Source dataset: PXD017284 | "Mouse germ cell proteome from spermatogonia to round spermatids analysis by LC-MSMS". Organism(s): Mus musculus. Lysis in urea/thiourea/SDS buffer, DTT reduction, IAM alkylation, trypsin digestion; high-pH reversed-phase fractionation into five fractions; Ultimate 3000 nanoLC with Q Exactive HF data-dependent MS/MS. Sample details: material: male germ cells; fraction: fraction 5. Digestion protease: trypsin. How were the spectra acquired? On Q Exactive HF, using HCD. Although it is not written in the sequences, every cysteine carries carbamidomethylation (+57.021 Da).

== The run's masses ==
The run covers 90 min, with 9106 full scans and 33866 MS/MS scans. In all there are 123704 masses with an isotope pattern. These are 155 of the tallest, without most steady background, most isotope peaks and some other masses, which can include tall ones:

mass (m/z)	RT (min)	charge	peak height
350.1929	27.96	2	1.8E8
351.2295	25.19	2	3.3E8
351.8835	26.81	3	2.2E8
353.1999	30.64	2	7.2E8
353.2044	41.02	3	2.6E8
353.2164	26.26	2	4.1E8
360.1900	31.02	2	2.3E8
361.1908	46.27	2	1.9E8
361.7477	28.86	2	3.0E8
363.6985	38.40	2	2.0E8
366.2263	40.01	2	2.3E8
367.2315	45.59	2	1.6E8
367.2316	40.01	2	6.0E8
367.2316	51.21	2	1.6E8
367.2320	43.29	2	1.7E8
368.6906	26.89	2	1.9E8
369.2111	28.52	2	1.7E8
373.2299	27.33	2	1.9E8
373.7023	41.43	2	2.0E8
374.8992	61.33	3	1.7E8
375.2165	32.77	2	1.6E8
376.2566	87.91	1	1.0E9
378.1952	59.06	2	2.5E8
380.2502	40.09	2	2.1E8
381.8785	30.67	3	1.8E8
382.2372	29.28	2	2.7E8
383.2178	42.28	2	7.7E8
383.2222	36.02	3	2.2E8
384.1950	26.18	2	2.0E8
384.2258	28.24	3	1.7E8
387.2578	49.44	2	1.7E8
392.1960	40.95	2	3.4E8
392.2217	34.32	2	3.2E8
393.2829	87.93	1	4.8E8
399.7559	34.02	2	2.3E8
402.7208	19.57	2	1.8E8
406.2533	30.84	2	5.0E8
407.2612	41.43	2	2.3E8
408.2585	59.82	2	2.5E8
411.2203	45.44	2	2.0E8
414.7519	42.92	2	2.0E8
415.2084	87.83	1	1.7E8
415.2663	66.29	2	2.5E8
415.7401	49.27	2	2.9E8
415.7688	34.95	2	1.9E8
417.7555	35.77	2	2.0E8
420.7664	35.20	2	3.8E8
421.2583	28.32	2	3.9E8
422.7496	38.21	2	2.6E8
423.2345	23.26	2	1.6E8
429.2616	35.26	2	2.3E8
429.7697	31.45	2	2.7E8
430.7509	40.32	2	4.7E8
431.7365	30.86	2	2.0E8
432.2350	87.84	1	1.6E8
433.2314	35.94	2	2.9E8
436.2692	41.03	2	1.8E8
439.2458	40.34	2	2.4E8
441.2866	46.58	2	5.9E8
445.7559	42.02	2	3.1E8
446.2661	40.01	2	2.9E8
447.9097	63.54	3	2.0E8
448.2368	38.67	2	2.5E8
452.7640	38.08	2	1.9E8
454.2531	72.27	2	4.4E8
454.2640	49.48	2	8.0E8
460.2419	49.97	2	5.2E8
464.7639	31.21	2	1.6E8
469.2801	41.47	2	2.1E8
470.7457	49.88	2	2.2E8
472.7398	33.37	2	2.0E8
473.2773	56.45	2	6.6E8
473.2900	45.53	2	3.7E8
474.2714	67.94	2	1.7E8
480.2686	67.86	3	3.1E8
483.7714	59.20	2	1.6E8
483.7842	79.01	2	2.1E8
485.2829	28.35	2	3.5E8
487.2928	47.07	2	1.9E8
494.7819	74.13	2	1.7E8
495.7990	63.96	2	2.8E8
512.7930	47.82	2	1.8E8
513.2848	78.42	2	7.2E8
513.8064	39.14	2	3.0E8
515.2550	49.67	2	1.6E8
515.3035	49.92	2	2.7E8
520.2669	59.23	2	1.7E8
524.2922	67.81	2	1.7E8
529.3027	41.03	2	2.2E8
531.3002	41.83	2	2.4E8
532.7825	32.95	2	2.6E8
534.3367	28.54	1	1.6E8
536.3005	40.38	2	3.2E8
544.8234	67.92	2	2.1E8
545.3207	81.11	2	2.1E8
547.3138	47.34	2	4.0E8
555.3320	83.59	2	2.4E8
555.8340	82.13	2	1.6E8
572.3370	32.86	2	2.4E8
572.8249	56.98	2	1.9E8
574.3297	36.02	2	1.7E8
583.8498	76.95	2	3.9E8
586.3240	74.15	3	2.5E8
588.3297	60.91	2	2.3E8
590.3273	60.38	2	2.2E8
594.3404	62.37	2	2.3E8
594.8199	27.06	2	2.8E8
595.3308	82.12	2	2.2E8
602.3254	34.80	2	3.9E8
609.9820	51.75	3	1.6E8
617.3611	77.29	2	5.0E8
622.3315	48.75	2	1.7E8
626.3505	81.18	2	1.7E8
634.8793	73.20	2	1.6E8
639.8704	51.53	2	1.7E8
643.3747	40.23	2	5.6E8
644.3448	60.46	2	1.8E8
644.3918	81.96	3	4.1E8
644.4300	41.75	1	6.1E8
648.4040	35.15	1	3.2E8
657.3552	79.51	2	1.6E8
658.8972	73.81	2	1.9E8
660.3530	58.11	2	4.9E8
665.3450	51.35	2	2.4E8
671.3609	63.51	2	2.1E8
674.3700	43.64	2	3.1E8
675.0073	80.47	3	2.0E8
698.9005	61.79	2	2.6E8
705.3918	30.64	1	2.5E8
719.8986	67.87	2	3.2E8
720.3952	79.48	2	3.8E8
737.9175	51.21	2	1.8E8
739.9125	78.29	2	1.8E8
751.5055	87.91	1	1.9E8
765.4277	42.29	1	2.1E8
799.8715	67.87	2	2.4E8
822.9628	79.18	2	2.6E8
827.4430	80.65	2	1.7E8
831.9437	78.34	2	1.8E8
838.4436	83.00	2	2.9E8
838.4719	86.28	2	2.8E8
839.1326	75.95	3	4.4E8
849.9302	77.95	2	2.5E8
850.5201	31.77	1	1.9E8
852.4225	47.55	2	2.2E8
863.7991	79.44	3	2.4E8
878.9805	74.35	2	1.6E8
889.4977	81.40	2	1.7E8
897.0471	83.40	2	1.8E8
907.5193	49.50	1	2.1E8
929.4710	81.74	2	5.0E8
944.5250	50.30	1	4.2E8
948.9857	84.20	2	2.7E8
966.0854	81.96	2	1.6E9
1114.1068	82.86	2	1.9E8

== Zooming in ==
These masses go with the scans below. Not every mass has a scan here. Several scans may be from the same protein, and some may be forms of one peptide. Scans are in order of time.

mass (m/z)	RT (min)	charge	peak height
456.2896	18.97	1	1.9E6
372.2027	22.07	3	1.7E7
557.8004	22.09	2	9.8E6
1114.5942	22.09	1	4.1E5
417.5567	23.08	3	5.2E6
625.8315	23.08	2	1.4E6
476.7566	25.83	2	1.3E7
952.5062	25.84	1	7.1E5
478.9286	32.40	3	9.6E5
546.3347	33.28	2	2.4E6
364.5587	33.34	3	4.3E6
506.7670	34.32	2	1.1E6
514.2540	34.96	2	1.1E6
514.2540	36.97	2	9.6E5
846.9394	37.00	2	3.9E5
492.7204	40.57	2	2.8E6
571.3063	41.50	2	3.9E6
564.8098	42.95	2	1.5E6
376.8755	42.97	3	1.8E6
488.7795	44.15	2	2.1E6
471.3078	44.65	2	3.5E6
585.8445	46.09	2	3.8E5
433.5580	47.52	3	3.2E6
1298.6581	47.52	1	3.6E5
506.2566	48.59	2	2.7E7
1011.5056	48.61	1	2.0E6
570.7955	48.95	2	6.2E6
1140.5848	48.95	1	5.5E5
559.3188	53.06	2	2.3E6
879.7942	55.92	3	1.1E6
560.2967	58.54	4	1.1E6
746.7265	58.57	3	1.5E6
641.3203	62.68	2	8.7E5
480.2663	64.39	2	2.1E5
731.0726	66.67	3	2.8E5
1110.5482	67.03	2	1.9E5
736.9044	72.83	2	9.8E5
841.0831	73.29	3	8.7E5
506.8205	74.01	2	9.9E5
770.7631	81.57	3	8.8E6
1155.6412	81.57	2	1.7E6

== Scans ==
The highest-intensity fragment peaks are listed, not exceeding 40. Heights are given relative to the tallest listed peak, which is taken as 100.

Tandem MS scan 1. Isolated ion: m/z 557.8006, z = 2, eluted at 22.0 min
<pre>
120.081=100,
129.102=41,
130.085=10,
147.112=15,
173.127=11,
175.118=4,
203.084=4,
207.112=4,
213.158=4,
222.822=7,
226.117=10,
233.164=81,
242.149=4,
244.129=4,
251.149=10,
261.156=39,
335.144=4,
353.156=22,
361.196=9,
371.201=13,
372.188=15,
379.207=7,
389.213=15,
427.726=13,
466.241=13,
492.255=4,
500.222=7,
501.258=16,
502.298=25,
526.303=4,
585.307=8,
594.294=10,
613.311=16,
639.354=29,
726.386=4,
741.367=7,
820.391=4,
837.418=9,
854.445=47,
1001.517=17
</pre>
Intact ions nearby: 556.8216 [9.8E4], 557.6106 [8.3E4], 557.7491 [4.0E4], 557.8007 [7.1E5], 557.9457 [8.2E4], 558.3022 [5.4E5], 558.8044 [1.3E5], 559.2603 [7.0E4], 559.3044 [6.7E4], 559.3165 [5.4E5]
Candidates, best first:
#1 IFSQHLQNK (0.99)
Fragment assignments:
imm. F 120.081
y1-18 129.102
y1-17 130.085
y1 147.112
a2 233.164
internal LQ 242.149
y2-17 244.129
internal HL 251.149
b2 261.156
internal SQH-18 335.144
internal SQH 353.156
y3-18 371.201
y3-17 372.188
internal QHL 379.207
y3 389.213
b7^2+ 427.726
internal SQHL 466.241
y8-18^2+ 492.255
internal FSQH 500.222
y8^2+ 501.258
y4 502.298
a5 585.307
b5 613.311
y5 639.354
b6 726.386
b7-17 837.418
b7 854.445
y8 1001.517

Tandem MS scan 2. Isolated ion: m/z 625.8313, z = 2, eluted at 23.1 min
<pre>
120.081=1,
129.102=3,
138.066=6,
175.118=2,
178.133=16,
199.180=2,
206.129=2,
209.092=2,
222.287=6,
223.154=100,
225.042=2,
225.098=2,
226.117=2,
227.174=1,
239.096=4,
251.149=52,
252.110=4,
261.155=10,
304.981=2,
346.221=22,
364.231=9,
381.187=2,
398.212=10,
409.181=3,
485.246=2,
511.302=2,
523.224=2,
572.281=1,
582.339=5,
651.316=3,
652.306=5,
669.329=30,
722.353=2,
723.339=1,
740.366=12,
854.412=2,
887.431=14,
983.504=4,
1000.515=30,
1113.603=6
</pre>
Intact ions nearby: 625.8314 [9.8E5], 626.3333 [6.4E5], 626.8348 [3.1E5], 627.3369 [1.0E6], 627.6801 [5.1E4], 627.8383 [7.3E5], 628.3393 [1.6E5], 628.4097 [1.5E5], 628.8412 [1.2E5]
Candidates, best first:
#1 HIIFAPSSHNK (0.99)
Fragment assignments:
imm. F 120.081
y1-18 129.102
internal II-28 199.180
a2 223.154
internal SH 225.098
internal II 227.174
b2 251.149
internal HN 252.110
y2 261.155
b3-18 346.221
b3 364.231
y3-17 381.187
y3 398.212
internal PSSH 409.181
y4 485.246
b4 511.302
internal PSSHN 523.224
y5 572.281
b5 582.339
y6-18 651.316
y6-17 652.306
y6 669.329
y7-18 722.353
y7-17 723.339
y7 740.366
y8 887.431
y9-17 983.504
y9 1000.515
y10 1113.603

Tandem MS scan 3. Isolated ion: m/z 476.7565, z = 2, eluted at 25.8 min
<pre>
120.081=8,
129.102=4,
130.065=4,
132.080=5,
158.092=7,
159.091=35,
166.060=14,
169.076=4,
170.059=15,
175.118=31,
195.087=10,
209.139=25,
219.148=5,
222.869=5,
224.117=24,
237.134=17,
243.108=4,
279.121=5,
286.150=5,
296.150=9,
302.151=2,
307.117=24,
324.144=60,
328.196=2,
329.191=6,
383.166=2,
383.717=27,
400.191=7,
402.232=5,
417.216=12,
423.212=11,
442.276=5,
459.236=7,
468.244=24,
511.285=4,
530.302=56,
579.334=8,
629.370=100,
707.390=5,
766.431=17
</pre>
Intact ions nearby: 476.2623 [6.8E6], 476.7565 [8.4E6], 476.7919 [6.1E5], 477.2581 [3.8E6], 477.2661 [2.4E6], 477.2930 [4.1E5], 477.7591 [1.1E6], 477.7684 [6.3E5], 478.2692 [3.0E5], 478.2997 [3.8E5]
Candidates, best first:
#1 WHVINQR (0.99)
Fragment assignments:
y1-17 158.092
imm. W 159.091
y1 175.118
internal HV-28 209.139
internal HV 237.134
internal NQ 243.108
y2-17 286.150
a2 296.150
b2 324.144
y6^2+ 383.717
y3-17 400.191
y3 417.216
b3 423.212
parent-17^2+ 468.244
y4 530.302
y5 629.370
y6 766.431

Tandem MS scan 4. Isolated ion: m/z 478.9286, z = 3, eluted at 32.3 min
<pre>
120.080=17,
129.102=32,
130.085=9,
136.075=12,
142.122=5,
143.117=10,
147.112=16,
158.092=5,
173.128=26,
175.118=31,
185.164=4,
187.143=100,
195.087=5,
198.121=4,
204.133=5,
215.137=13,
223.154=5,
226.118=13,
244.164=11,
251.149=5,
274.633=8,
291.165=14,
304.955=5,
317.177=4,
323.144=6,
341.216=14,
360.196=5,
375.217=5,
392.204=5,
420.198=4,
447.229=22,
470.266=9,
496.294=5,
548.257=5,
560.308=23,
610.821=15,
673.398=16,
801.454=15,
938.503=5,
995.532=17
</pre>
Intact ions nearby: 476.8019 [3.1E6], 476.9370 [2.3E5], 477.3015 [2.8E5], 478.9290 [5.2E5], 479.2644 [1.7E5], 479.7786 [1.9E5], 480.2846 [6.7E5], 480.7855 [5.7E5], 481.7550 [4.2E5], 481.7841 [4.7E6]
Candidates, best first:
#1 TLPQGHQLLSQGR (0.99)
Fragment assignments:
y1-17 158.092
y1 175.118
a2 187.143
internal GH 195.087
internal PQ-28 198.121
b2 215.137
internal PQ 226.118
internal QGH 323.144
y3 360.196
internal PQGH 420.198
y4 447.229
internal PQGHQ 548.257
y5 560.308
y11^2+ 610.821
y6 673.398
y7 801.454
y8 938.503
y9 995.532

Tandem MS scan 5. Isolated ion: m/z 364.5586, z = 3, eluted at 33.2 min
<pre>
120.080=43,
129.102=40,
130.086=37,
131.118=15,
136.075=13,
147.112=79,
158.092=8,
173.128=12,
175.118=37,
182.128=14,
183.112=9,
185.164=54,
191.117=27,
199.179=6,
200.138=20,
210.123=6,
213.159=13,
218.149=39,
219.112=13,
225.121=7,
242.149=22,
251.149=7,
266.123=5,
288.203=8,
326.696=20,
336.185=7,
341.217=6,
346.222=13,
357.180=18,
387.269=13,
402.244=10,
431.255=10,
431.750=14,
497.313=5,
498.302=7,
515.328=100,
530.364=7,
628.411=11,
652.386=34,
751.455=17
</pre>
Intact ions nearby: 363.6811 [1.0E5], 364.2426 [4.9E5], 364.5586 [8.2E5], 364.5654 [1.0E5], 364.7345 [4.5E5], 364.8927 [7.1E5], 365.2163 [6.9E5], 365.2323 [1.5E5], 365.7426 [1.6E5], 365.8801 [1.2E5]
Candidates, best first:
#1 VLQVHQVLR (0.99)
Fragment assignments:
y1-17 158.092
y1 175.118
a2 185.164
b2 213.159
y2 288.203
y5^2+ 326.696
b3 341.217
y3 387.269
y7-17^2+ 431.750
y4-17 498.302
y4 515.328
y5 652.386
y6 751.455

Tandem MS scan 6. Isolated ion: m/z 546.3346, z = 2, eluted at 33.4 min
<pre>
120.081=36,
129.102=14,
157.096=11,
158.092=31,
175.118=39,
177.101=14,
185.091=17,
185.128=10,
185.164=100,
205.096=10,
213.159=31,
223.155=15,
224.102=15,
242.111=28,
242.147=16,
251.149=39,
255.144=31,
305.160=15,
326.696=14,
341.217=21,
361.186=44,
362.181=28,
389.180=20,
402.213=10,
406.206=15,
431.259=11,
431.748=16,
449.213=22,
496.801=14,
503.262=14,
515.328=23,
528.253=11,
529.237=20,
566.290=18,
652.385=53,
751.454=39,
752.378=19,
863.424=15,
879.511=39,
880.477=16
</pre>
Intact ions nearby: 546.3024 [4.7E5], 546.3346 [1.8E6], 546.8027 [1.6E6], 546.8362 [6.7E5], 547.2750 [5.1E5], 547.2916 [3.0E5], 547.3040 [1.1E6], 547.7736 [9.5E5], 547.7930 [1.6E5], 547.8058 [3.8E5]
The same neutral mass as scan 5, at another charge and at about the same time. Shared peaks include that scan's b2, b3, y1, y4, y5, y5^2+ and y6.
Candidates, best first:
#1 VLQVHQVLR (0.99)
Fragment assignments:
y1-17 158.092
y1 175.118
a2 185.164
b2 213.159
internal LQ 242.147
y5^2+ 326.696
b3 341.217
y7-17^2+ 431.748
y8^2+ 496.801
y4 515.328
y5 652.385
y6 751.454
y7 879.511

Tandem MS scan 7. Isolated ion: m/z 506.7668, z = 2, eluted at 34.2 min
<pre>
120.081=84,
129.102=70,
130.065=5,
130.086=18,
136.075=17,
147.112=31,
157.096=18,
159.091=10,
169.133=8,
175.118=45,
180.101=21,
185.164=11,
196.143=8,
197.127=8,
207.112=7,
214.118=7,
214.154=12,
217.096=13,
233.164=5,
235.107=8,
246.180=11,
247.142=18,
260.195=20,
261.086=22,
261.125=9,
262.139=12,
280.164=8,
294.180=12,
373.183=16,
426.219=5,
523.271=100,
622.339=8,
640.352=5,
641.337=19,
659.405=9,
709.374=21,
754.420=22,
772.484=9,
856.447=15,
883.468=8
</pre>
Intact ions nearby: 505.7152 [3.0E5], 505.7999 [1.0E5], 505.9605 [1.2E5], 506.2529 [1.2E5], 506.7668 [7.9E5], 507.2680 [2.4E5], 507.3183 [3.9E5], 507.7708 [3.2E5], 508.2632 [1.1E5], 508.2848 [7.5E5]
Candidates, best first:
#1 GVFSVPGGHR (0.99)
Fragment assignments:
imm. F 120.081
a2 129.102
b2 157.096
internal VP-28 169.133
y1 175.118
internal VP 197.127
internal FS-28 207.112
internal FS-18 217.096
internal FS 235.107
internal VF 247.142
y5^2+ 262.139
b4-18 373.183
y4 426.219
y5 523.271
y6 622.339
y7 709.374
y8 856.447

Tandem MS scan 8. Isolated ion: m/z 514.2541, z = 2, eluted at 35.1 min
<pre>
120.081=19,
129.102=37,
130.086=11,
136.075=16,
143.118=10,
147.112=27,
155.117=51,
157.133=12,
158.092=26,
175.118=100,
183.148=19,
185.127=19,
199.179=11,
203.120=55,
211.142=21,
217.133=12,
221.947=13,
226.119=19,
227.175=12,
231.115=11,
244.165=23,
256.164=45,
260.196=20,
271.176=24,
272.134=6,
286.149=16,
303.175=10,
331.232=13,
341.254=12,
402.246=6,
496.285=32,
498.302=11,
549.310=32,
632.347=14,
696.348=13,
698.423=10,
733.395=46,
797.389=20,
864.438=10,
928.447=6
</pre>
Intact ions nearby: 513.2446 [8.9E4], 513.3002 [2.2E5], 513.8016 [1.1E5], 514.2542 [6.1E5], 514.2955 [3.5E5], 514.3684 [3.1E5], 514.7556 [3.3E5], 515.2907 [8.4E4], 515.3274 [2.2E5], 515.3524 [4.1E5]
Candidates, best first:
#1 VMTM(+15.99)FVQR (0.99)
Fragment assignments:
imm. F 120.081
y1-17 158.092
y1 175.118
a2 203.120
b2 231.115
y2-17 286.149
y2 303.175
y3 402.246
y4 549.310
y5-64 632.347
y5 696.348
y6-64 733.395
y6 797.389
y7-64 864.438
y7 928.447

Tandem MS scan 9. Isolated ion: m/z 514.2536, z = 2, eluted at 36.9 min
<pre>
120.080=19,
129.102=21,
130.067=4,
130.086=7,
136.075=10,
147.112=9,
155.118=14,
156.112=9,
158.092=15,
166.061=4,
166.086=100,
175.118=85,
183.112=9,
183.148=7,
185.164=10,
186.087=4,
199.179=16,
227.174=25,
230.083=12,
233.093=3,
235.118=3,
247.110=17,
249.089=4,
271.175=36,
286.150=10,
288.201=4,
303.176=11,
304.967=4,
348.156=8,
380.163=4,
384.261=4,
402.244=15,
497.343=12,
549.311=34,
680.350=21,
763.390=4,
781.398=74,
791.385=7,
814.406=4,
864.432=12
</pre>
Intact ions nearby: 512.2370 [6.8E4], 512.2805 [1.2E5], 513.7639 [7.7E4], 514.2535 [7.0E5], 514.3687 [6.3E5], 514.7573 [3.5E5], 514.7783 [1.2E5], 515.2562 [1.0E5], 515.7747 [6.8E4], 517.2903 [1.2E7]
The same precursor as scan 8, but 2 min later. A modification may sit on another residue here, which would move the fragments between the two sites. Recurring here: scan 8's y1, y2, y3 and y4.
Candidates, best first:
#1 VM(+15.99)TMFVQR (0.99)
Fragment assignments:
imm. F 120.080
y1-17 158.092
y1 175.118
b2-64 183.112
internal TM 233.093
b2 247.110
internal M(+15.99)T 249.089
y2-17 286.150
y2 303.176
b3 348.156
internal TMF 380.163
y3 402.244
y4 549.311
y5 680.350
y6-18 763.390
y6 781.398
y7-64 864.432

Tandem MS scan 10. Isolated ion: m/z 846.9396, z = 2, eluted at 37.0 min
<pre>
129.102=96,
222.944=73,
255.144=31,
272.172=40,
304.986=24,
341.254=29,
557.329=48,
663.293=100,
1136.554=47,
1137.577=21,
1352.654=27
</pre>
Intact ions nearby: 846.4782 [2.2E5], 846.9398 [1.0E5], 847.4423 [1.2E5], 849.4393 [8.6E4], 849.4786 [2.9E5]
Candidates, best first:
#1 KLVTDPTFKPCQMK (0.60)
Fragment assignments:
y1-18 129.102
b3 341.254
b5 557.329
y5 663.293
y9 1136.554

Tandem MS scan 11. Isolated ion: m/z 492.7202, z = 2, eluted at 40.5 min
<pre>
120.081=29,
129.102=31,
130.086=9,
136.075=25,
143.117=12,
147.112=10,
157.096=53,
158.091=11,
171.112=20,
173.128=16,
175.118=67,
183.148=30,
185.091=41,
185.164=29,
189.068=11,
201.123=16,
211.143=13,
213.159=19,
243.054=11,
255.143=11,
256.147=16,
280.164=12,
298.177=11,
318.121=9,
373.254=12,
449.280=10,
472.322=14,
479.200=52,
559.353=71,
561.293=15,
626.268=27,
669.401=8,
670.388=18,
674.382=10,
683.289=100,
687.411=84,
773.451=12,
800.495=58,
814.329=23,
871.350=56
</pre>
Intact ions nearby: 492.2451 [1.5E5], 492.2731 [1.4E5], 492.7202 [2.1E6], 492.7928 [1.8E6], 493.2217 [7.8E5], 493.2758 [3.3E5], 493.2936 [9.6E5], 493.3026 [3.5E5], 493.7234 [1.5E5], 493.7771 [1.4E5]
Candidates, best first:
#1 LGMGFGSCR (0.99)
Fragment assignments:
imm. F 120.081
a2 143.117
y1-17 158.091
b2 171.112
y1 175.118
y2-17 318.121
y4 479.200
y5 626.268
y6 683.289
y7 814.329
y8 871.350
Likely co-fragmented peptide: SPLQSVVVR, charge 2, m/z 492.79; its peaks: b2 185.091, b3 298.177, y3 373.254, y4 472.322, y5 559.353, y6 687.411, y7 800.495

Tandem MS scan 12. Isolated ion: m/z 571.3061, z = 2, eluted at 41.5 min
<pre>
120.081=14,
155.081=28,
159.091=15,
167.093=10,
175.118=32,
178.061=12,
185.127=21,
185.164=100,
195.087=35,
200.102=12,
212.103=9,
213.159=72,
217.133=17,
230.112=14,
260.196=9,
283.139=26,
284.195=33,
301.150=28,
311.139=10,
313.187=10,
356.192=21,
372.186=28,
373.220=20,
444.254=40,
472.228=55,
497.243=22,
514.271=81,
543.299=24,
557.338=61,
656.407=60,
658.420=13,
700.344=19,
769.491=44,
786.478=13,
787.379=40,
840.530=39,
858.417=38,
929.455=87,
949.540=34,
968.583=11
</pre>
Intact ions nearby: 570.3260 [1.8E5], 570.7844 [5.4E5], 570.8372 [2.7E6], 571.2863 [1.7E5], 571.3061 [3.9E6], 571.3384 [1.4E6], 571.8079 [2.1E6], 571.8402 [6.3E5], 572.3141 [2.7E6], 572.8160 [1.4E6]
Candidates, best first:
#1 VLAASWPQNR (0.99)
Fragment assignments:
imm. W 159.091
y1 175.118
internal LA 185.127
a2 185.164
internal AAS-18 212.103
b2 213.159
internal AAS 230.112
b3 284.195
y4-17 497.243
y4 514.271
y5 700.344
y6 787.379
y7 858.417
y8 929.455
Likely co-fragmented peptide: ATQALVLAPTR, charge 2, m/z 570.84; its peaks: b3 301.150, b4 372.186, y3 373.220, y4 444.254, y5 557.338, y6 656.407, y7 769.491, y8 840.530, y9 968.583

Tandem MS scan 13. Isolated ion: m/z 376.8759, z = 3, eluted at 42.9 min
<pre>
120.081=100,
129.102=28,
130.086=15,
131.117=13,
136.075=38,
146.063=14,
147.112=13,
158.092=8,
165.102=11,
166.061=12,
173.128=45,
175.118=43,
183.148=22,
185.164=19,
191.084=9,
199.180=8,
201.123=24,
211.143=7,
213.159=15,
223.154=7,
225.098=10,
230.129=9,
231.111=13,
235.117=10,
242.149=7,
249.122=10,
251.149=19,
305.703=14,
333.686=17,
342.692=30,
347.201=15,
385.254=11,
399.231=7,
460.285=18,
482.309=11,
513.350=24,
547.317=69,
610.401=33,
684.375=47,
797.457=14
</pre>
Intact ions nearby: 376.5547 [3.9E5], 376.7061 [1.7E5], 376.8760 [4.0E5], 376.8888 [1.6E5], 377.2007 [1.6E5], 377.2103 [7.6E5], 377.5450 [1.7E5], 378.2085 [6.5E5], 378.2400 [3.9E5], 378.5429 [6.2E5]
Candidates, best first:
#1 MSLIHSIATR (0.99)
Fragment assignments:
y1-17 158.092
y3-18^2+ 165.102
y1 175.118
a2 191.084
y6-18^2+ 333.686
y6^2+ 342.692
y3 347.201
y7^2+ 399.231
y4 460.285
y5 547.317
y6 684.375
y7 797.457

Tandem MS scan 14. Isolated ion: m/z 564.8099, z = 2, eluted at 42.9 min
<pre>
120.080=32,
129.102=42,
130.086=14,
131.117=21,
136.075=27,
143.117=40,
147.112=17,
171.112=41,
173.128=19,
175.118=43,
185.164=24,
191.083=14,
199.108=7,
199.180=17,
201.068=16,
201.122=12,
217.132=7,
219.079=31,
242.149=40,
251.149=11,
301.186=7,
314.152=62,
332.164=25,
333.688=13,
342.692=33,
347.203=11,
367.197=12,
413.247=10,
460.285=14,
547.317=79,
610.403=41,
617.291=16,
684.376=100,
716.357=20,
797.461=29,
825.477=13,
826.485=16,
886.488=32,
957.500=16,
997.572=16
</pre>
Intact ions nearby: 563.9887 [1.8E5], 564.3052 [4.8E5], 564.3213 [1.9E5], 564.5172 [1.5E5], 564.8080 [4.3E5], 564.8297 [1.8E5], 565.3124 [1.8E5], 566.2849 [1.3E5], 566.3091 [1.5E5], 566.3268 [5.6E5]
Same neutral mass as scan 13, at another charge and at about the same time. The peaks in common include that scan's y1, y3, y4, y5, y6, y6^2+ and y7.
Candidates, best first:
#1 MSLIHSIATR (0.99)
Fragment assignments:
internal SL-28 173.128
y1 175.118
a2 191.083
b2-18 201.068
internal SL 201.122
b2 219.079
internal IH 251.149
b3-18 314.152
b3 332.164
y6-18^2+ 333.688
y6^2+ 342.692
y3 347.203
y4 460.285
y5 547.317
y6 684.376
y7 797.461
y9 997.572

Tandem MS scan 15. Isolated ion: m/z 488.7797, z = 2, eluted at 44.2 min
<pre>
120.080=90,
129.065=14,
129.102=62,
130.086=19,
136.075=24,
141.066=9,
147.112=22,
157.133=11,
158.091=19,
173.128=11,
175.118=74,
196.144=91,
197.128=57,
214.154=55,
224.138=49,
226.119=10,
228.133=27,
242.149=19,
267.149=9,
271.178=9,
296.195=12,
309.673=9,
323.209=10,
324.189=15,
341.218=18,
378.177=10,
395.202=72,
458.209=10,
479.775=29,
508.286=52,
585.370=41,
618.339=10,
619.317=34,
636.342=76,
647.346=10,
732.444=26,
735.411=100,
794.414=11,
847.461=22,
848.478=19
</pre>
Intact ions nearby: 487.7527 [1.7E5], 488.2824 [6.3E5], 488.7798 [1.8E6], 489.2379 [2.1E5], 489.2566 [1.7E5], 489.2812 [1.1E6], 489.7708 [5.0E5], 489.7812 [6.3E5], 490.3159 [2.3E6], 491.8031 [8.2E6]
Candidates, best first:
#1 QLVQIGYR (0.99)
Fragment assignments:
imm. Y 136.075
y1-17 158.091
y1 175.118
a2 214.154
b2-18 224.138
internal VQ 228.133
b2 242.149
b3-18 323.209
b3-17 324.189
b3 341.218
y3-17 378.177
y3 395.202
parent-18^2+ 479.775
y4 508.286
y5-17 619.317
y5 636.342
y6 735.411

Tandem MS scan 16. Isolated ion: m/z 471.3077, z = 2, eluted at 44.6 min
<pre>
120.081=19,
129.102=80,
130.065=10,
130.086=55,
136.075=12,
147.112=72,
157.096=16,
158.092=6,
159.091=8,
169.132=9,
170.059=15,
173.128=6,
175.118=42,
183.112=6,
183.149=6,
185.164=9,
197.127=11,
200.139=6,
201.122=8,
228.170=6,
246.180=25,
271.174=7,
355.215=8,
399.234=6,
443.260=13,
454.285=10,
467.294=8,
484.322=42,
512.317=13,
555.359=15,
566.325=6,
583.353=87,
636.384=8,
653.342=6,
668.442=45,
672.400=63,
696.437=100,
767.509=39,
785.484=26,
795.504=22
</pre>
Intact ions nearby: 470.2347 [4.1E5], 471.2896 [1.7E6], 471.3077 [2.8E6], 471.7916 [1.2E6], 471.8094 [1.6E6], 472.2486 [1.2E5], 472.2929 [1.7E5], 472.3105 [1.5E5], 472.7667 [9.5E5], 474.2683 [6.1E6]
Candidates, best first:
#1 RELLALVK (0.85)
Fragment assignments:
y1-18 129.102
y1-17 130.086
y1 147.112
y2-18 228.170
y2 246.180
b3 399.234
a4 484.322
b4 512.317
a5 555.359
b5-17 566.325
b5 583.353
a6 668.442
b6 696.437
a7 767.509
b7 795.504

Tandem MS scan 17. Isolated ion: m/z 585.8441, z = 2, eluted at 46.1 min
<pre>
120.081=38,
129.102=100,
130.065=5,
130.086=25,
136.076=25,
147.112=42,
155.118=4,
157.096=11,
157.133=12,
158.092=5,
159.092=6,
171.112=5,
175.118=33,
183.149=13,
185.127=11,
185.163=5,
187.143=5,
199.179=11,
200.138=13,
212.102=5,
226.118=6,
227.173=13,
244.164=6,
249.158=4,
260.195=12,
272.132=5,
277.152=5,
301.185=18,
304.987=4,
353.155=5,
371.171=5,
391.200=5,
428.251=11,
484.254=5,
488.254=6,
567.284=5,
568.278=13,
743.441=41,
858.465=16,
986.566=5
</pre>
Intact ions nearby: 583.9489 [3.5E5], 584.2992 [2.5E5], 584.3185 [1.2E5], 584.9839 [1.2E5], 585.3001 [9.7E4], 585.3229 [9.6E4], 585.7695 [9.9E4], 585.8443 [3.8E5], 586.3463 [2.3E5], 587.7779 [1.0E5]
Candidates, best first:
#1 IAKDPSWIIK (0.99)
Fragment assignments:
y1-18 129.102
y1-17 130.086
y1 147.112
a2 157.133
imm. W 159.092
b2 185.127
y2 260.195
internal PSW 371.171
b7-17^2+ 391.200
b4 428.251
internal PSWI 484.254
y6 743.441
y7 858.465
y8 986.566

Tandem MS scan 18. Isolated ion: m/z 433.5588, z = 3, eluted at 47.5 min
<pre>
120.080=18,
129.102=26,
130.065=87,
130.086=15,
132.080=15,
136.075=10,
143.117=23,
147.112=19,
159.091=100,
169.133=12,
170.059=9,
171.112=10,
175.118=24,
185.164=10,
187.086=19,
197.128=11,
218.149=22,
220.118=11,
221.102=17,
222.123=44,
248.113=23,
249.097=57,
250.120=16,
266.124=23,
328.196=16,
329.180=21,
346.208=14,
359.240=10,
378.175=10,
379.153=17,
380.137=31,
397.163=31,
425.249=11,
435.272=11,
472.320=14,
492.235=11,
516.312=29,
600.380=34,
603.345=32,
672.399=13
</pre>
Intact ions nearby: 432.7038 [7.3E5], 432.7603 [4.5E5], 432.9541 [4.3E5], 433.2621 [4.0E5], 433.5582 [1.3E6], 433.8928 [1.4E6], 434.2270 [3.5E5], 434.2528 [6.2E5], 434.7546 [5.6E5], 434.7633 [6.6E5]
Candidates, best first:
#1 QHMLWSGIQAK (0.99)
Fragment assignments:
y1-18 129.102
y1-17 130.086
internal GI-28 143.117
y1 147.112
imm. W 159.091
internal GI 171.112
y2 218.149
b2-18 248.113
b2-17 249.097
b2 266.124
y3-18 328.196
y3-17 329.180
y3 346.208
b3-18 379.153
b3-17 380.137
b3 397.163
b4-18 492.235
y5 516.312
y6 603.345

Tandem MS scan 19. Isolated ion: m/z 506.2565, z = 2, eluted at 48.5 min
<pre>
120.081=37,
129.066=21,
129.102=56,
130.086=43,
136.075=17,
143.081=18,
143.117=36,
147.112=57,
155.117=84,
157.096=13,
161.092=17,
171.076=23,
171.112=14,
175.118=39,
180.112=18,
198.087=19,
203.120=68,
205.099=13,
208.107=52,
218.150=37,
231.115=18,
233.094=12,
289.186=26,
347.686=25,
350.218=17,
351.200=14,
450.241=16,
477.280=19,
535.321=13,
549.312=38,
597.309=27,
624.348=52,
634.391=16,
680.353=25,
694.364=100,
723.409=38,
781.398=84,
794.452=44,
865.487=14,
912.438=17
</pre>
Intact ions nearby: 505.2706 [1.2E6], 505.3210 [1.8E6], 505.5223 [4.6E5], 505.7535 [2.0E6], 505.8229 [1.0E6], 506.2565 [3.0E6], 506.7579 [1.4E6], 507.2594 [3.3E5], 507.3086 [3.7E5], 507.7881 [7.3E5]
Relative to scan 9, this peptide measures about 15.99 Da lighter. Recurring here: scan 9's y1, y4, y5 and y6. Shifted by that mass: scan 9's b2 to 231.115.
Candidates, best first:
#1 VMTMFVQR (0.99)
Fragment assignments:
imm. F 120.081
y1 175.118
a2 203.120
b2 231.115
y4 549.312
y5 680.353
y6 781.398
y7 912.438

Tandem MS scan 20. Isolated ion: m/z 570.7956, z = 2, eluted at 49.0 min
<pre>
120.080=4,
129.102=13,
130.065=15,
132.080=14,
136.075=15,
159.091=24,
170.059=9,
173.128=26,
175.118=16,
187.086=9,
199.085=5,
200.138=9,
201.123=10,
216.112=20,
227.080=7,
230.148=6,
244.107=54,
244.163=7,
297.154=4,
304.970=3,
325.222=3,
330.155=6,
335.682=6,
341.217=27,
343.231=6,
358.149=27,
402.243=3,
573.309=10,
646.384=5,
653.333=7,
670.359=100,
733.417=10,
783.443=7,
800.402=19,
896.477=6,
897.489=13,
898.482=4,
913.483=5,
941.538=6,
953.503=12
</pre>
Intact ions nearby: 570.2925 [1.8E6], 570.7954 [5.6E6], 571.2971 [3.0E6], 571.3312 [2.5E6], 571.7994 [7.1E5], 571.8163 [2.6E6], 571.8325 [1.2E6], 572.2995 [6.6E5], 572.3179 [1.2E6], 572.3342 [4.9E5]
Candidates, best first:
#1 GWNLPGAAAQR (0.99)
Fragment assignments:
imm. W 159.091
y1 175.118
a2 216.112
b2 244.107
internal PGAA 297.154
a3 330.155
y7^2+ 335.682
b3 358.149
y6 573.309
y7-17 653.333
y7 670.359
y8 783.443
y9 897.489

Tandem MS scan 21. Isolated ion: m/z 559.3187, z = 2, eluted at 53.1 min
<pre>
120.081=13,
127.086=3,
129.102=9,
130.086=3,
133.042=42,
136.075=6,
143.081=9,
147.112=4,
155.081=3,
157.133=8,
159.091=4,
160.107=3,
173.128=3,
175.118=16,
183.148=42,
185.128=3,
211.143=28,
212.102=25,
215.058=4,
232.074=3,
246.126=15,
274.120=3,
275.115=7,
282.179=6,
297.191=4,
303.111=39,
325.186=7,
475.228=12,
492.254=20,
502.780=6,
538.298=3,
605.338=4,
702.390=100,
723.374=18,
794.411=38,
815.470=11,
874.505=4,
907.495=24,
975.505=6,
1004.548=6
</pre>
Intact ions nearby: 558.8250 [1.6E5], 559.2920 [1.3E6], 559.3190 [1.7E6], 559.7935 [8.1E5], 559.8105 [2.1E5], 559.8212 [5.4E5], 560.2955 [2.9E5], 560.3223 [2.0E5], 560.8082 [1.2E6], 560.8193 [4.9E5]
Candidates, best first:
#1 LPLAGQYSLR (0.99)
Fragment assignments:
imm. Y 136.075
y1 175.118
a2 183.148
b2 211.143
internal PLA 282.179
y9^2+ 502.780
y4 538.298
y6 723.374
y7 794.411
y8 907.495
y9 1004.548
Likely co-fragmented peptide: AACLPLPGYR, charge 2, m/z 559.29; its peaks: b2 143.081, b3 303.111, y4 492.254, y5 605.338, y6 702.390, y7 815.470, y8 975.505

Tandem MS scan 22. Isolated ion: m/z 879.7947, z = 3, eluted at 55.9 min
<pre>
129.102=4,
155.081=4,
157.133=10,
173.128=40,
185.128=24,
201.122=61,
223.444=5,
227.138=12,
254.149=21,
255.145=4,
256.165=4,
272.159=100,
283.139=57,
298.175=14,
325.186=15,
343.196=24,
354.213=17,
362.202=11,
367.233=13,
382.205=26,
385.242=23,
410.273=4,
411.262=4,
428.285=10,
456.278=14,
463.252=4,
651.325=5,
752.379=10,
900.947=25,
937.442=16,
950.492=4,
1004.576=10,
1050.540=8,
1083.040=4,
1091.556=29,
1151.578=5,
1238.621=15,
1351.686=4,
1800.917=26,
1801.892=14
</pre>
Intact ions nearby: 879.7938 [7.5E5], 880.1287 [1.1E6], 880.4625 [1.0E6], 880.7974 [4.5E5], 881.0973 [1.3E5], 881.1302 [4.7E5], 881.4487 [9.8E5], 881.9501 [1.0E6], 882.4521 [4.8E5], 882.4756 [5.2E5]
Candidates, best first:
#1 SLALAPGQVPTGGHLSTLGQTSTTSQK (0.99)
Fragment assignments:
y1-18 129.102
internal PG 155.081
internal LA-28 157.133
a2 173.128
internal LA 185.128
b2 201.122
b3-18 254.149
internal ALA 256.165
b3 272.159
internal PGQ 283.139
internal VPT 298.175
internal QVP 325.186
y3 362.202
b4-18 367.233
internal PGQV 382.205
b4 385.242
a5 428.285
b5 456.278
y4 463.252
y6 651.325
y7 752.379
y18^2+ 900.947
y9 937.442
y19^2+ 950.492
y10 1050.540
y22-17^2+ 1083.040
y22^2+ 1091.556
y11 1151.578
y12 1238.621
y13 1351.686
y18 1800.917

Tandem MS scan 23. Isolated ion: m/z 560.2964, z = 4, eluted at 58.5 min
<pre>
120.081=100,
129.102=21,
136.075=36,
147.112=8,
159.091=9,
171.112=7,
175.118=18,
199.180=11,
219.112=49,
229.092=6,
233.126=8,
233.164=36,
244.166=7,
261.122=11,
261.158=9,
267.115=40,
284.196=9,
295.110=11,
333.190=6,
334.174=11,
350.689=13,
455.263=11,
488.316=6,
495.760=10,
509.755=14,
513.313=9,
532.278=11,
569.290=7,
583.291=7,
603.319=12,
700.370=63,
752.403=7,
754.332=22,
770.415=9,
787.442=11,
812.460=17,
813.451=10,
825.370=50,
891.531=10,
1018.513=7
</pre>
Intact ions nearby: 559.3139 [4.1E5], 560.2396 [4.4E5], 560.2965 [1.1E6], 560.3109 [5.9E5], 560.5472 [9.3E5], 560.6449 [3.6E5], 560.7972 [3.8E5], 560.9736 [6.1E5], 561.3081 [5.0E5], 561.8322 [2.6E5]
Candidates, best first:
#1 FLGAVTLTHSGGHFIPAAASQR (0.90)
Fragment assignments:
imm. F 120.081
y1 175.118
a2 233.164
b2 261.158
y7^2+ 350.689
y5 532.278
y11-17^2+ 569.290
y6 603.319
y7 700.370
y8 813.451

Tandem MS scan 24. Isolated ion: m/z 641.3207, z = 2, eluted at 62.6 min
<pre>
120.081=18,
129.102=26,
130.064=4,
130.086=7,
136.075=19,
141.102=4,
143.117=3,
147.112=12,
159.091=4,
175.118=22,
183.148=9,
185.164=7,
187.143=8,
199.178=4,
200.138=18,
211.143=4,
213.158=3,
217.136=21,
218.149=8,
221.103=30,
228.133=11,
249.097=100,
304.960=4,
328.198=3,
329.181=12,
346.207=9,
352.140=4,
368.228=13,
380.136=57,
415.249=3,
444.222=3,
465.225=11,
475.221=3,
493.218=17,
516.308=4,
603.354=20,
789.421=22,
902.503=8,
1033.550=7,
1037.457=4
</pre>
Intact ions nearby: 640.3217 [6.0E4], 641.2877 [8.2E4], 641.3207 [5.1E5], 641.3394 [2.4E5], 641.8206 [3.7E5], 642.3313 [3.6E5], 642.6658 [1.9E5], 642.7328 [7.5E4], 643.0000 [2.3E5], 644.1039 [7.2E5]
Against scan 18, the neutral mass is about 17.03 Da lighter. Shared peaks include that scan's y1, y2, y3 and y5. Moved by the same mass: scan 18's b2 to 249.097, b3 to 380.136.
Candidates, best first:
#1 (-17.03)-QHMLWSGIQAK (0.99)
Fragment assignments:
y1-18 129.102
y1-17 130.086
y1 147.112
imm. W 159.091
y2-18 200.138
y2 218.149
a2 221.103
b2 249.097
y3-18 328.198
y3-17 329.181
y3 346.207
a3 352.140
b3 380.136
internal LWSG 444.222
a4 465.225
b4 493.218
y5 516.308
y7 789.421
y8 902.503
y9 1033.550

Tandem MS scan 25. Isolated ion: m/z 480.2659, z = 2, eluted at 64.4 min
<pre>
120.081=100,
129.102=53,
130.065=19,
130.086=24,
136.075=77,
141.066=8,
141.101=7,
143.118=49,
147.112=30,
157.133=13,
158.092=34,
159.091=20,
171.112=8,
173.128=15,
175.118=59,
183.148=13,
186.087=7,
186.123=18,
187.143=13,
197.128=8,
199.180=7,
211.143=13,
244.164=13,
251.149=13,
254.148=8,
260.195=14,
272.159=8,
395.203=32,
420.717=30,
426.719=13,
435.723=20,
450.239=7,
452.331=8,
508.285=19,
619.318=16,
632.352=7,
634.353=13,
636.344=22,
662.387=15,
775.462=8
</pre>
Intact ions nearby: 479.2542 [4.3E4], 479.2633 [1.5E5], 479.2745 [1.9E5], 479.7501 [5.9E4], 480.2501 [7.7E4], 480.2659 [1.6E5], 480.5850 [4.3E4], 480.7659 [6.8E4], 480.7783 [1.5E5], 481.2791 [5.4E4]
Against scan 15, the neutral mass is about 17.03 Da lighter. Shared peaks include that scan's y1, y3, y4 and y5.
Candidates, best first:
#1 (-17.03)-QLVQIGYR (0.98)
Fragment assignments:
imm. Y 136.075
y1-17 158.092
y1 175.118
a2 197.128
y3 395.203
y4 508.285
y5-17 619.318
y5 636.344

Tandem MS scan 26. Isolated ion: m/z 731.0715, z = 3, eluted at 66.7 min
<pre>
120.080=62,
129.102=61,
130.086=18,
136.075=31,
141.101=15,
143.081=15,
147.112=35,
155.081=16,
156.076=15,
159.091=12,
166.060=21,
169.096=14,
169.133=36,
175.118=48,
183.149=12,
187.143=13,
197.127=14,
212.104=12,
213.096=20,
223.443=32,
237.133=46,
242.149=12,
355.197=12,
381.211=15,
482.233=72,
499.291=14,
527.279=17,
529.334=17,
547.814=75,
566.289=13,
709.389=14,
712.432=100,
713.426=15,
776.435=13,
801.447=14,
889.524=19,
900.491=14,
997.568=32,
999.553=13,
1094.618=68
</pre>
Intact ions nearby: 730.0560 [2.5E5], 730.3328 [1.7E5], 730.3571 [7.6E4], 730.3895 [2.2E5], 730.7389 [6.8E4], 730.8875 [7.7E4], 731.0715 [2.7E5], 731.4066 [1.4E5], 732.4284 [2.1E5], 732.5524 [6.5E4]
Candidates, best first:
#1 AAPSLTQLSVQPPVSGQPLATK selected as M+1 (0.90)
Fragment assignments:
y1-18 129.102
y1-17 130.086
b2 143.081
y1 147.112
internal PPVS 381.211
y10^2+ 499.291
internal PSLTQ 527.279
y5 529.334
y11^2+ 547.814
internal PPVSGQ 566.289
y8 801.447
y10 997.568
y11 1094.618

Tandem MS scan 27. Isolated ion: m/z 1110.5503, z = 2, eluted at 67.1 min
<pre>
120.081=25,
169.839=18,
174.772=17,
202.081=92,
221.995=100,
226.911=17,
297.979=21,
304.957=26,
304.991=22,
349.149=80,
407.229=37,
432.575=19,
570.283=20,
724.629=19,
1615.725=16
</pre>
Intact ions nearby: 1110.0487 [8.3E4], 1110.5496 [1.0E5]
Candidates, best first:
#1 SNFIAAVSVQATGTQSSYPYK selected as M+1 (0.60)
Fragment assignments:
imm. F 120.081
b2 202.081
b3 349.149
y3 407.229
y4 570.283

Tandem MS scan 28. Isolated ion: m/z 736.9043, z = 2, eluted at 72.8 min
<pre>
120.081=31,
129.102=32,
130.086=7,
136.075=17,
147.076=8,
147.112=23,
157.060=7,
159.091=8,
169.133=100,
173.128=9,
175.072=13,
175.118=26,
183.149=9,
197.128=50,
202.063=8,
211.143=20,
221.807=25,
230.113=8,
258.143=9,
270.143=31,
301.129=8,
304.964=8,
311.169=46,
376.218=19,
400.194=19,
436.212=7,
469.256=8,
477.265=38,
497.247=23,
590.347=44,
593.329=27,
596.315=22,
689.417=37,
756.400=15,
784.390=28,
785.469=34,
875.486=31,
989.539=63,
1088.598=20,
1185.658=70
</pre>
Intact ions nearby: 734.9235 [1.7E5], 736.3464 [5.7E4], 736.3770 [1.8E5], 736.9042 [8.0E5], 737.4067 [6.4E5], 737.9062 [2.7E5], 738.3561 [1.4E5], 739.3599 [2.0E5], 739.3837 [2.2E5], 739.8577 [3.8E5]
Candidates, best first:
#1 SSLPVNWVLTTQK (0.99)
Fragment assignments:
y1-18 129.102
y1-17 130.086
a2 147.076
y1 147.112
b2-18 157.060
imm. W 159.091
internal PV-28 169.133
b2 175.072
internal LP-28 183.149
internal PV 197.128
internal LP 211.143
internal TQ 230.113
y2-17 258.143
b3-18 270.143
internal NW 301.129
internal PVN 311.169
y3 376.218
internal VNW 400.194
y4 477.265
internal PVNW 497.247
y5 590.347
y10^2+ 593.329
internal PVNWV 596.315
y6 689.417
a7 756.400
b7 784.390
y7 875.486
y8 989.539
y9 1088.598
y10 1185.658

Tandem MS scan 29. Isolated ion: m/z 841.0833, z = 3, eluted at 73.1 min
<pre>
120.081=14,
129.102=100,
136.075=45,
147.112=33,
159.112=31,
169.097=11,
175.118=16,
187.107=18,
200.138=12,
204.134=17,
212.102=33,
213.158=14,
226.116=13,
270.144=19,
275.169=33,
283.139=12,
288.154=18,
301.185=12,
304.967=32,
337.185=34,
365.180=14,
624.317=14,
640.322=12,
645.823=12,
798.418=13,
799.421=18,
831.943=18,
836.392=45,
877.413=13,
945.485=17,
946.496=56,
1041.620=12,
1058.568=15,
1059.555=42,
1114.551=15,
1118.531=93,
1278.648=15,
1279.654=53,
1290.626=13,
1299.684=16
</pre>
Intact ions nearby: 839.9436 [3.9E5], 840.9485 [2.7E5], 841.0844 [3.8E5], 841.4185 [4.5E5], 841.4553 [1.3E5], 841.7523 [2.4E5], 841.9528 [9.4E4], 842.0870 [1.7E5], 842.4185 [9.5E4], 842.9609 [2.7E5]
Candidates, best first:
#1 KQTAGNYNLSNVLPNAPDMAQFK (0.90)
Fragment assignments:
b2-18^2+ 120.081
y1-18 129.102
imm. Y 136.075
y1 147.112
internal PNA 283.139
y5 624.317
b12^2+ 645.823
y7 836.392
b8 877.413
b21^2+ 1114.551
y10 1118.531
b12 1290.626

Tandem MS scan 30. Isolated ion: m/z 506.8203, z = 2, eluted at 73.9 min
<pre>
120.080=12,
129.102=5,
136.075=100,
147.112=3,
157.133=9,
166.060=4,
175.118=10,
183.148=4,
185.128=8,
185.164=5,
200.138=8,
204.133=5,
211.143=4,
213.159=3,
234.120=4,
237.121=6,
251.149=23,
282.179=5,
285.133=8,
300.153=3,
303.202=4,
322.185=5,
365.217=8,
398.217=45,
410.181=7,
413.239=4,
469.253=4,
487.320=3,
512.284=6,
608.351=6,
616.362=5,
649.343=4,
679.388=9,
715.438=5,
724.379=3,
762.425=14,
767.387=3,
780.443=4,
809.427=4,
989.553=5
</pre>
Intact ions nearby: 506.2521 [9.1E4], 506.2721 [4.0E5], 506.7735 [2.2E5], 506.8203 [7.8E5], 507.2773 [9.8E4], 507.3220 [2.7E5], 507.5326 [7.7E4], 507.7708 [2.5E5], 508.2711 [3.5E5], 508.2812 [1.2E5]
Candidates, best first:
#1 LAIVEALVGK (0.90)
Fragment assignments:
y1-18 129.102
y1 147.112
a2 157.133
b2 185.128
y2 204.133
y3 303.202
y5 487.320
y6 616.362
y7 715.438

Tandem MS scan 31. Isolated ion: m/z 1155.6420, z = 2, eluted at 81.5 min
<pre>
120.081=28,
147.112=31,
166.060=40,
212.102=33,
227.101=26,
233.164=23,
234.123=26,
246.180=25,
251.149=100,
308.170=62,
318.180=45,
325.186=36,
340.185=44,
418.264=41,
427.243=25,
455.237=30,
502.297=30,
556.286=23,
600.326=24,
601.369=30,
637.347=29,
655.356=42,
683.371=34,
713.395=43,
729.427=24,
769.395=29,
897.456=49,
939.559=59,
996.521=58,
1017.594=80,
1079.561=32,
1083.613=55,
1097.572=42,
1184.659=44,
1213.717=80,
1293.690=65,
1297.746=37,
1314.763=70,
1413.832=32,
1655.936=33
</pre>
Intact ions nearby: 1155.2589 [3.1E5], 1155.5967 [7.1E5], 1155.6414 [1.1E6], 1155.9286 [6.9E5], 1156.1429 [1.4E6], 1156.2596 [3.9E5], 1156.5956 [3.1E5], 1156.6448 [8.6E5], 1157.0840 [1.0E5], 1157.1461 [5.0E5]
Candidates, best first:
#1 IHGFTVNQVTPVPELFLTAVK (0.99)
Fragment assignments:
imm. F 120.081
y1 147.112
internal PE 227.101
y2 246.180
b2 251.149
b3 308.170
internal PEL 340.185
y4 418.264
a4 427.243
b4 455.237
b5 556.286
b6-18 637.347
b6 655.356
internal PVPELF 683.371
b7 769.395
b8 897.456
b9 996.521
y9 1017.594
b10-18 1079.561
b10 1097.572
y11 1213.717
b12 1293.690
y12-17 1297.746
y12 1314.763
y13 1413.832
y15 1655.936

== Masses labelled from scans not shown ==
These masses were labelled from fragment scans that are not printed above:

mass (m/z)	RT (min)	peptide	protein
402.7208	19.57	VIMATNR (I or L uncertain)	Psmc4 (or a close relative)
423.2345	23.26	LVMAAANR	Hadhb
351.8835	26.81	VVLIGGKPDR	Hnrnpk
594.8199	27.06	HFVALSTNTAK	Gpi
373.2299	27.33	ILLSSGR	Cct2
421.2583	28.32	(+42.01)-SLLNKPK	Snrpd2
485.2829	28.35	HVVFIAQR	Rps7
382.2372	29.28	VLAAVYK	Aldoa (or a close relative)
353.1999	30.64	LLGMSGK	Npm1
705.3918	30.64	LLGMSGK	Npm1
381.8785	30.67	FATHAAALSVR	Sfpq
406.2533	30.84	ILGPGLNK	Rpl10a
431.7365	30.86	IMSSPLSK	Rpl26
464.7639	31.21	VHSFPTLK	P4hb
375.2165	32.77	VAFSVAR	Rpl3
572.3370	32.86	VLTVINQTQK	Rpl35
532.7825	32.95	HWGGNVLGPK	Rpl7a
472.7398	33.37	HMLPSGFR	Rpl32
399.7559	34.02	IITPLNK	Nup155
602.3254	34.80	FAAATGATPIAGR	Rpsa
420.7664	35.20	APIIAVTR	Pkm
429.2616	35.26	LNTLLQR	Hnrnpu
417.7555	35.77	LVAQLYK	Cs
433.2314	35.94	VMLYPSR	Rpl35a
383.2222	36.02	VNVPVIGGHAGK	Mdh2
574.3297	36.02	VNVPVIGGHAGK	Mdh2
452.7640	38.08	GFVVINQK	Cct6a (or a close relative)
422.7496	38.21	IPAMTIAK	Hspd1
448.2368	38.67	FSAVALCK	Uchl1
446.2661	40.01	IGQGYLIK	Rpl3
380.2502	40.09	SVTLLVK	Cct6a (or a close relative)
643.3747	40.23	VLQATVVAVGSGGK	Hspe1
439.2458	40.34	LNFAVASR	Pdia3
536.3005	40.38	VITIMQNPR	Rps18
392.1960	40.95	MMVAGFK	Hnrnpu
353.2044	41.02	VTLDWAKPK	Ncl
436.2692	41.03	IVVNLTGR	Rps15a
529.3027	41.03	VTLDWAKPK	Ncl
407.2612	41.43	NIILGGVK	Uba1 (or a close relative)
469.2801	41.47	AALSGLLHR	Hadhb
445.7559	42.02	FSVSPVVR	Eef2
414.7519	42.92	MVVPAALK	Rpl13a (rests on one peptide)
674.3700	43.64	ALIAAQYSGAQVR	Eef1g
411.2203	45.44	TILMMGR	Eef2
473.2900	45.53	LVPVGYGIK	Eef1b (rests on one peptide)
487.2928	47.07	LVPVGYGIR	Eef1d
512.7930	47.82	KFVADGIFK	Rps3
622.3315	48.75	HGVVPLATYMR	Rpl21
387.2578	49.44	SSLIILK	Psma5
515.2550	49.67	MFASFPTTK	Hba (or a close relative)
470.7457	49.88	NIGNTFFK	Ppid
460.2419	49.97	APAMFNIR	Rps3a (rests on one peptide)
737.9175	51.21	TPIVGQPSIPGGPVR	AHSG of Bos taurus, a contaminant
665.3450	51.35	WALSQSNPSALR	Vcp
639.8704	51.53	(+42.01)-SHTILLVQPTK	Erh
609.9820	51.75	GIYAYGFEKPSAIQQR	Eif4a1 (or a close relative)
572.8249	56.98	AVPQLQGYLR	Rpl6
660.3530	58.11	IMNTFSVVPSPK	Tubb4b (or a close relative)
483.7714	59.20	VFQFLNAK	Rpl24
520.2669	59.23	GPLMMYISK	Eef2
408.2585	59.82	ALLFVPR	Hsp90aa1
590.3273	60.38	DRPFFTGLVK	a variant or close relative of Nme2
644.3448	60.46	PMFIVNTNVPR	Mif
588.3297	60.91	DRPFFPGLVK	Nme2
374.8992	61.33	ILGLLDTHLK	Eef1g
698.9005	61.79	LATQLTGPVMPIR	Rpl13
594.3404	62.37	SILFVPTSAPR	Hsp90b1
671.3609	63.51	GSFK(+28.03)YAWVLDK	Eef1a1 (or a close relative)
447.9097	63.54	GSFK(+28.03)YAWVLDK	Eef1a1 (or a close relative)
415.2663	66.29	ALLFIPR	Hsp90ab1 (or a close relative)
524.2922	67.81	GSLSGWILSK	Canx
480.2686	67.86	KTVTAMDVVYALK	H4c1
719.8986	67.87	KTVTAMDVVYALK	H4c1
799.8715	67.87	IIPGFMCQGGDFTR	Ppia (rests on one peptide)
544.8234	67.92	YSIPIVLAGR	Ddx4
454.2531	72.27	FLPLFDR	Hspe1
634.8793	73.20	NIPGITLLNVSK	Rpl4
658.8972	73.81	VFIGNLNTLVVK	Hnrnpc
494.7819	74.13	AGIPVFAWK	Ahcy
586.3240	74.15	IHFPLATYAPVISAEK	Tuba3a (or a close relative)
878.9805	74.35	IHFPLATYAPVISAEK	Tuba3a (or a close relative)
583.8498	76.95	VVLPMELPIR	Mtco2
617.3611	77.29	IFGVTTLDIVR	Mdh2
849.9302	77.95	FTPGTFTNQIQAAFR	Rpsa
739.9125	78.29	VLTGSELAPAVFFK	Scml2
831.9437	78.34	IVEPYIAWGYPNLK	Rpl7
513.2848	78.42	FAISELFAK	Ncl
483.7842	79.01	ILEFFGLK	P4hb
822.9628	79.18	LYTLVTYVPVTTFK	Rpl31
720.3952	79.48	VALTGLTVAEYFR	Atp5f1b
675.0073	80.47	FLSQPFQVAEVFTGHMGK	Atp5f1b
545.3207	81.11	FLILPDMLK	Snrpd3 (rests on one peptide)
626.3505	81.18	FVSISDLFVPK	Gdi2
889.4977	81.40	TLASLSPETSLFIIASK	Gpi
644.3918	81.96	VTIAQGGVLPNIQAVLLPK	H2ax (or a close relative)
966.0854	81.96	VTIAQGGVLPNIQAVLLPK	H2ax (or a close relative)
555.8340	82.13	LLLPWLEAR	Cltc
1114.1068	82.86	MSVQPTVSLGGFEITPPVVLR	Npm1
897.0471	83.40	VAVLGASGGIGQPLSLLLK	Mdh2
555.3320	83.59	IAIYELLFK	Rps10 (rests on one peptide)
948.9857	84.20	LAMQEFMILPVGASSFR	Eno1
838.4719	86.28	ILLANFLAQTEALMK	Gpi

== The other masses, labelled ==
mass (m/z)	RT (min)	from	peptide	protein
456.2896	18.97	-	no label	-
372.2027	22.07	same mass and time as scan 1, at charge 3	IFSQHLQNK	Pitrm1
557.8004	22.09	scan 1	IFSQHLQNK	Pitrm1
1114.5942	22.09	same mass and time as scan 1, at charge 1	IFSQHLQNK	Pitrm1
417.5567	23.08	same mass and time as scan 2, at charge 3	HIIFAPSSHNK	Naalad2
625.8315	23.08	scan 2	HIIFAPSSHNK	Naalad2
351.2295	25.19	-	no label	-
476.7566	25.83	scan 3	WHVINQR	Xpo5
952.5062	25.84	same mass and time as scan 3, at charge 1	WHVINQR	Xpo5
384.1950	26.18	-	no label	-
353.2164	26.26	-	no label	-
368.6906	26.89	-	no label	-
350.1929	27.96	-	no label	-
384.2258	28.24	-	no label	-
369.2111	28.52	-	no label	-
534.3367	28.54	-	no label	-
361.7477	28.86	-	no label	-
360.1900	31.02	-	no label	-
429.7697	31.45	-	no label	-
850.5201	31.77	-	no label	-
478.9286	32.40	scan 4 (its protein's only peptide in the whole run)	TLPQGHQLLSQGR	Gnb1l (rests on one peptide)
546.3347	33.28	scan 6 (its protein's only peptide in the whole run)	VLQVHQVLR	Ubac2 (rests on one peptide)
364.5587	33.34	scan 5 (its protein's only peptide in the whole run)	VLQVHQVLR	Ubac2 (rests on one peptide)
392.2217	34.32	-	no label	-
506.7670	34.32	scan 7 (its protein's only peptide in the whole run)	GVFSVPGGHR	Gbp7 (rests on one peptide)
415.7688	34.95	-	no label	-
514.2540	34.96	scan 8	VMTM(+15.99)FVQR	Xrcc5
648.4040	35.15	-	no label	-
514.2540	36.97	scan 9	VM(+15.99)TMFVQR	Xrcc5
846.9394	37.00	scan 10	KLVTDPTFKPCQMK (uncertain)	Pitrm1, if the peptide is right
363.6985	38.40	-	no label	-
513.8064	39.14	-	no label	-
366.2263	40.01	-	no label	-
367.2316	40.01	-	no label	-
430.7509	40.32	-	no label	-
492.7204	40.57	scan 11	LGMGFGSCR	Arfgap3
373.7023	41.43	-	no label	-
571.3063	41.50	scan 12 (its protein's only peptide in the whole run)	VLAASWPQNR	Xpc (rests on one peptide)
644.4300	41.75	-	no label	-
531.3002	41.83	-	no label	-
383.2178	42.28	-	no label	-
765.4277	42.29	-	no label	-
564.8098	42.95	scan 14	MSLIHSIATR	Med23
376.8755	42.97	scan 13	MSLIHSIATR	Med23
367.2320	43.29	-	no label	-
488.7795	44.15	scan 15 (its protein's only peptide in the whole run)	QLVQIGYR	Fastkd5 (rests on one peptide)
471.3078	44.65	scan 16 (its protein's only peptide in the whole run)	RELLALVK	Cdk5rap3 (rests on one peptide)
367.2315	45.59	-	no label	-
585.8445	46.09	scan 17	IAKDPSWIIK	Pitrm1
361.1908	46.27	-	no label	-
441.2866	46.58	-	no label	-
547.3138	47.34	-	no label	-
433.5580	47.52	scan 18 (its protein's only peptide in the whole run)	QHMLWSGIQAK	Polr3e (rests on one peptide)
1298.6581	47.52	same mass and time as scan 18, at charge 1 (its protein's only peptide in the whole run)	QHMLWSGIQAK	Polr3e (rests on one peptide)
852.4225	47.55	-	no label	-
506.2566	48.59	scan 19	VMTMFVQR	Xrcc5
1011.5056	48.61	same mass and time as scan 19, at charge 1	VMTMFVQR	Xrcc5
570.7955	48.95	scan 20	GWNLPGAAAQR	Naalad2
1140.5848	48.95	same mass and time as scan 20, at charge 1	GWNLPGAAAQR	Naalad2
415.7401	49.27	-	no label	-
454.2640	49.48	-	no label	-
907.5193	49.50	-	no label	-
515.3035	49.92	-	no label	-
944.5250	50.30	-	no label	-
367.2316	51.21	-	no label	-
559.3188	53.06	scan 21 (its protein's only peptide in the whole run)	LPLAGQYSLR	Cdk10 (rests on one peptide)
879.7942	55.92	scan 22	SLALAPGQVPTGGHLSTLGQTSTTSQK	Snapc4
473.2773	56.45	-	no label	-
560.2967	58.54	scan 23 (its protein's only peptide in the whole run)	FLGAVTLTHSGGHFIPAAASQR	Ovca2 (rests on one peptide)
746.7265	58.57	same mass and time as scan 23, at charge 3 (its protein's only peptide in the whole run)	FLGAVTLTHSGGHFIPAAASQR	Ovca2 (rests on one peptide)
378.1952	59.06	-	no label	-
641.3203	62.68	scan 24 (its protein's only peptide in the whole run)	(-17.03)-QHMLWSGIQAK	Polr3e (rests on one peptide)
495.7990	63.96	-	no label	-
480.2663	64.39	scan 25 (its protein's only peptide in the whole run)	(-17.03)-QLVQIGYR	Fastkd5 (rests on one peptide)
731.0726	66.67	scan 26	AAPSLTQLSVQPPVSGQPLATK selected as M+1	Snapc4
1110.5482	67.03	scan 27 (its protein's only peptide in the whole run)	SNFIAAVSVQATGTQSSYPYK selected as M+1 (uncertain)	Rbks, if the peptide is right (rests on one peptide)
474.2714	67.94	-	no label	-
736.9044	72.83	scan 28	SSLPVNWVLTTQK	Snapc4
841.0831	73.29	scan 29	KQTAGNYNLSNVLPNAPDMAQFK	Arfgap3
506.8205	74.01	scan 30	LAIVEALVGK	Park7
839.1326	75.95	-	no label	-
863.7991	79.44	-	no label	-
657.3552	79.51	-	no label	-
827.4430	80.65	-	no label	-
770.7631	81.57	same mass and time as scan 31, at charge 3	IHGFTVNQVTPVPELFLTAVK	Pitrm1
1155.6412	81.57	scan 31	IHGFTVNQVTPVPELFLTAVK	Pitrm1
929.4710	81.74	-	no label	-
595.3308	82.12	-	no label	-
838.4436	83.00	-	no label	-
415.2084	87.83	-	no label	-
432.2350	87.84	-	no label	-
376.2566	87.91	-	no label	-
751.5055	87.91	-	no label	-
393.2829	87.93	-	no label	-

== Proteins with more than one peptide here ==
- Scans 1, 17 and 31: 3 peptides of Presequence protease, mitochondrial (Pitrm1, Q8K411). These scans cover residues 46-66, 216-224 and 1027-1036 of its 1036 residues. Scan 10 may belong here too.
- Scans 2 and 20: 2 peptides of N-acetylated-alpha-linked acidic dipeptidase 2 (Naalad2, Q9CZR2). These scans cover residues 235-245 and 679-689 of its 740 residues.
- Scans 11 and 29: 2 peptides of ADP-ribosylation factor GTPase-activating protein 3 (Arfgap3, Q9D8S3). These scans cover residues 305-313 and 474-496 of its 523 residues.
- Scans 22, 26 and 28: 3 peptides of snRNA-activating protein complex subunit 4 (Snapc4, Q8BP86). These scans cover residues 978-1004 and 1016-1050 of its 1333 residues.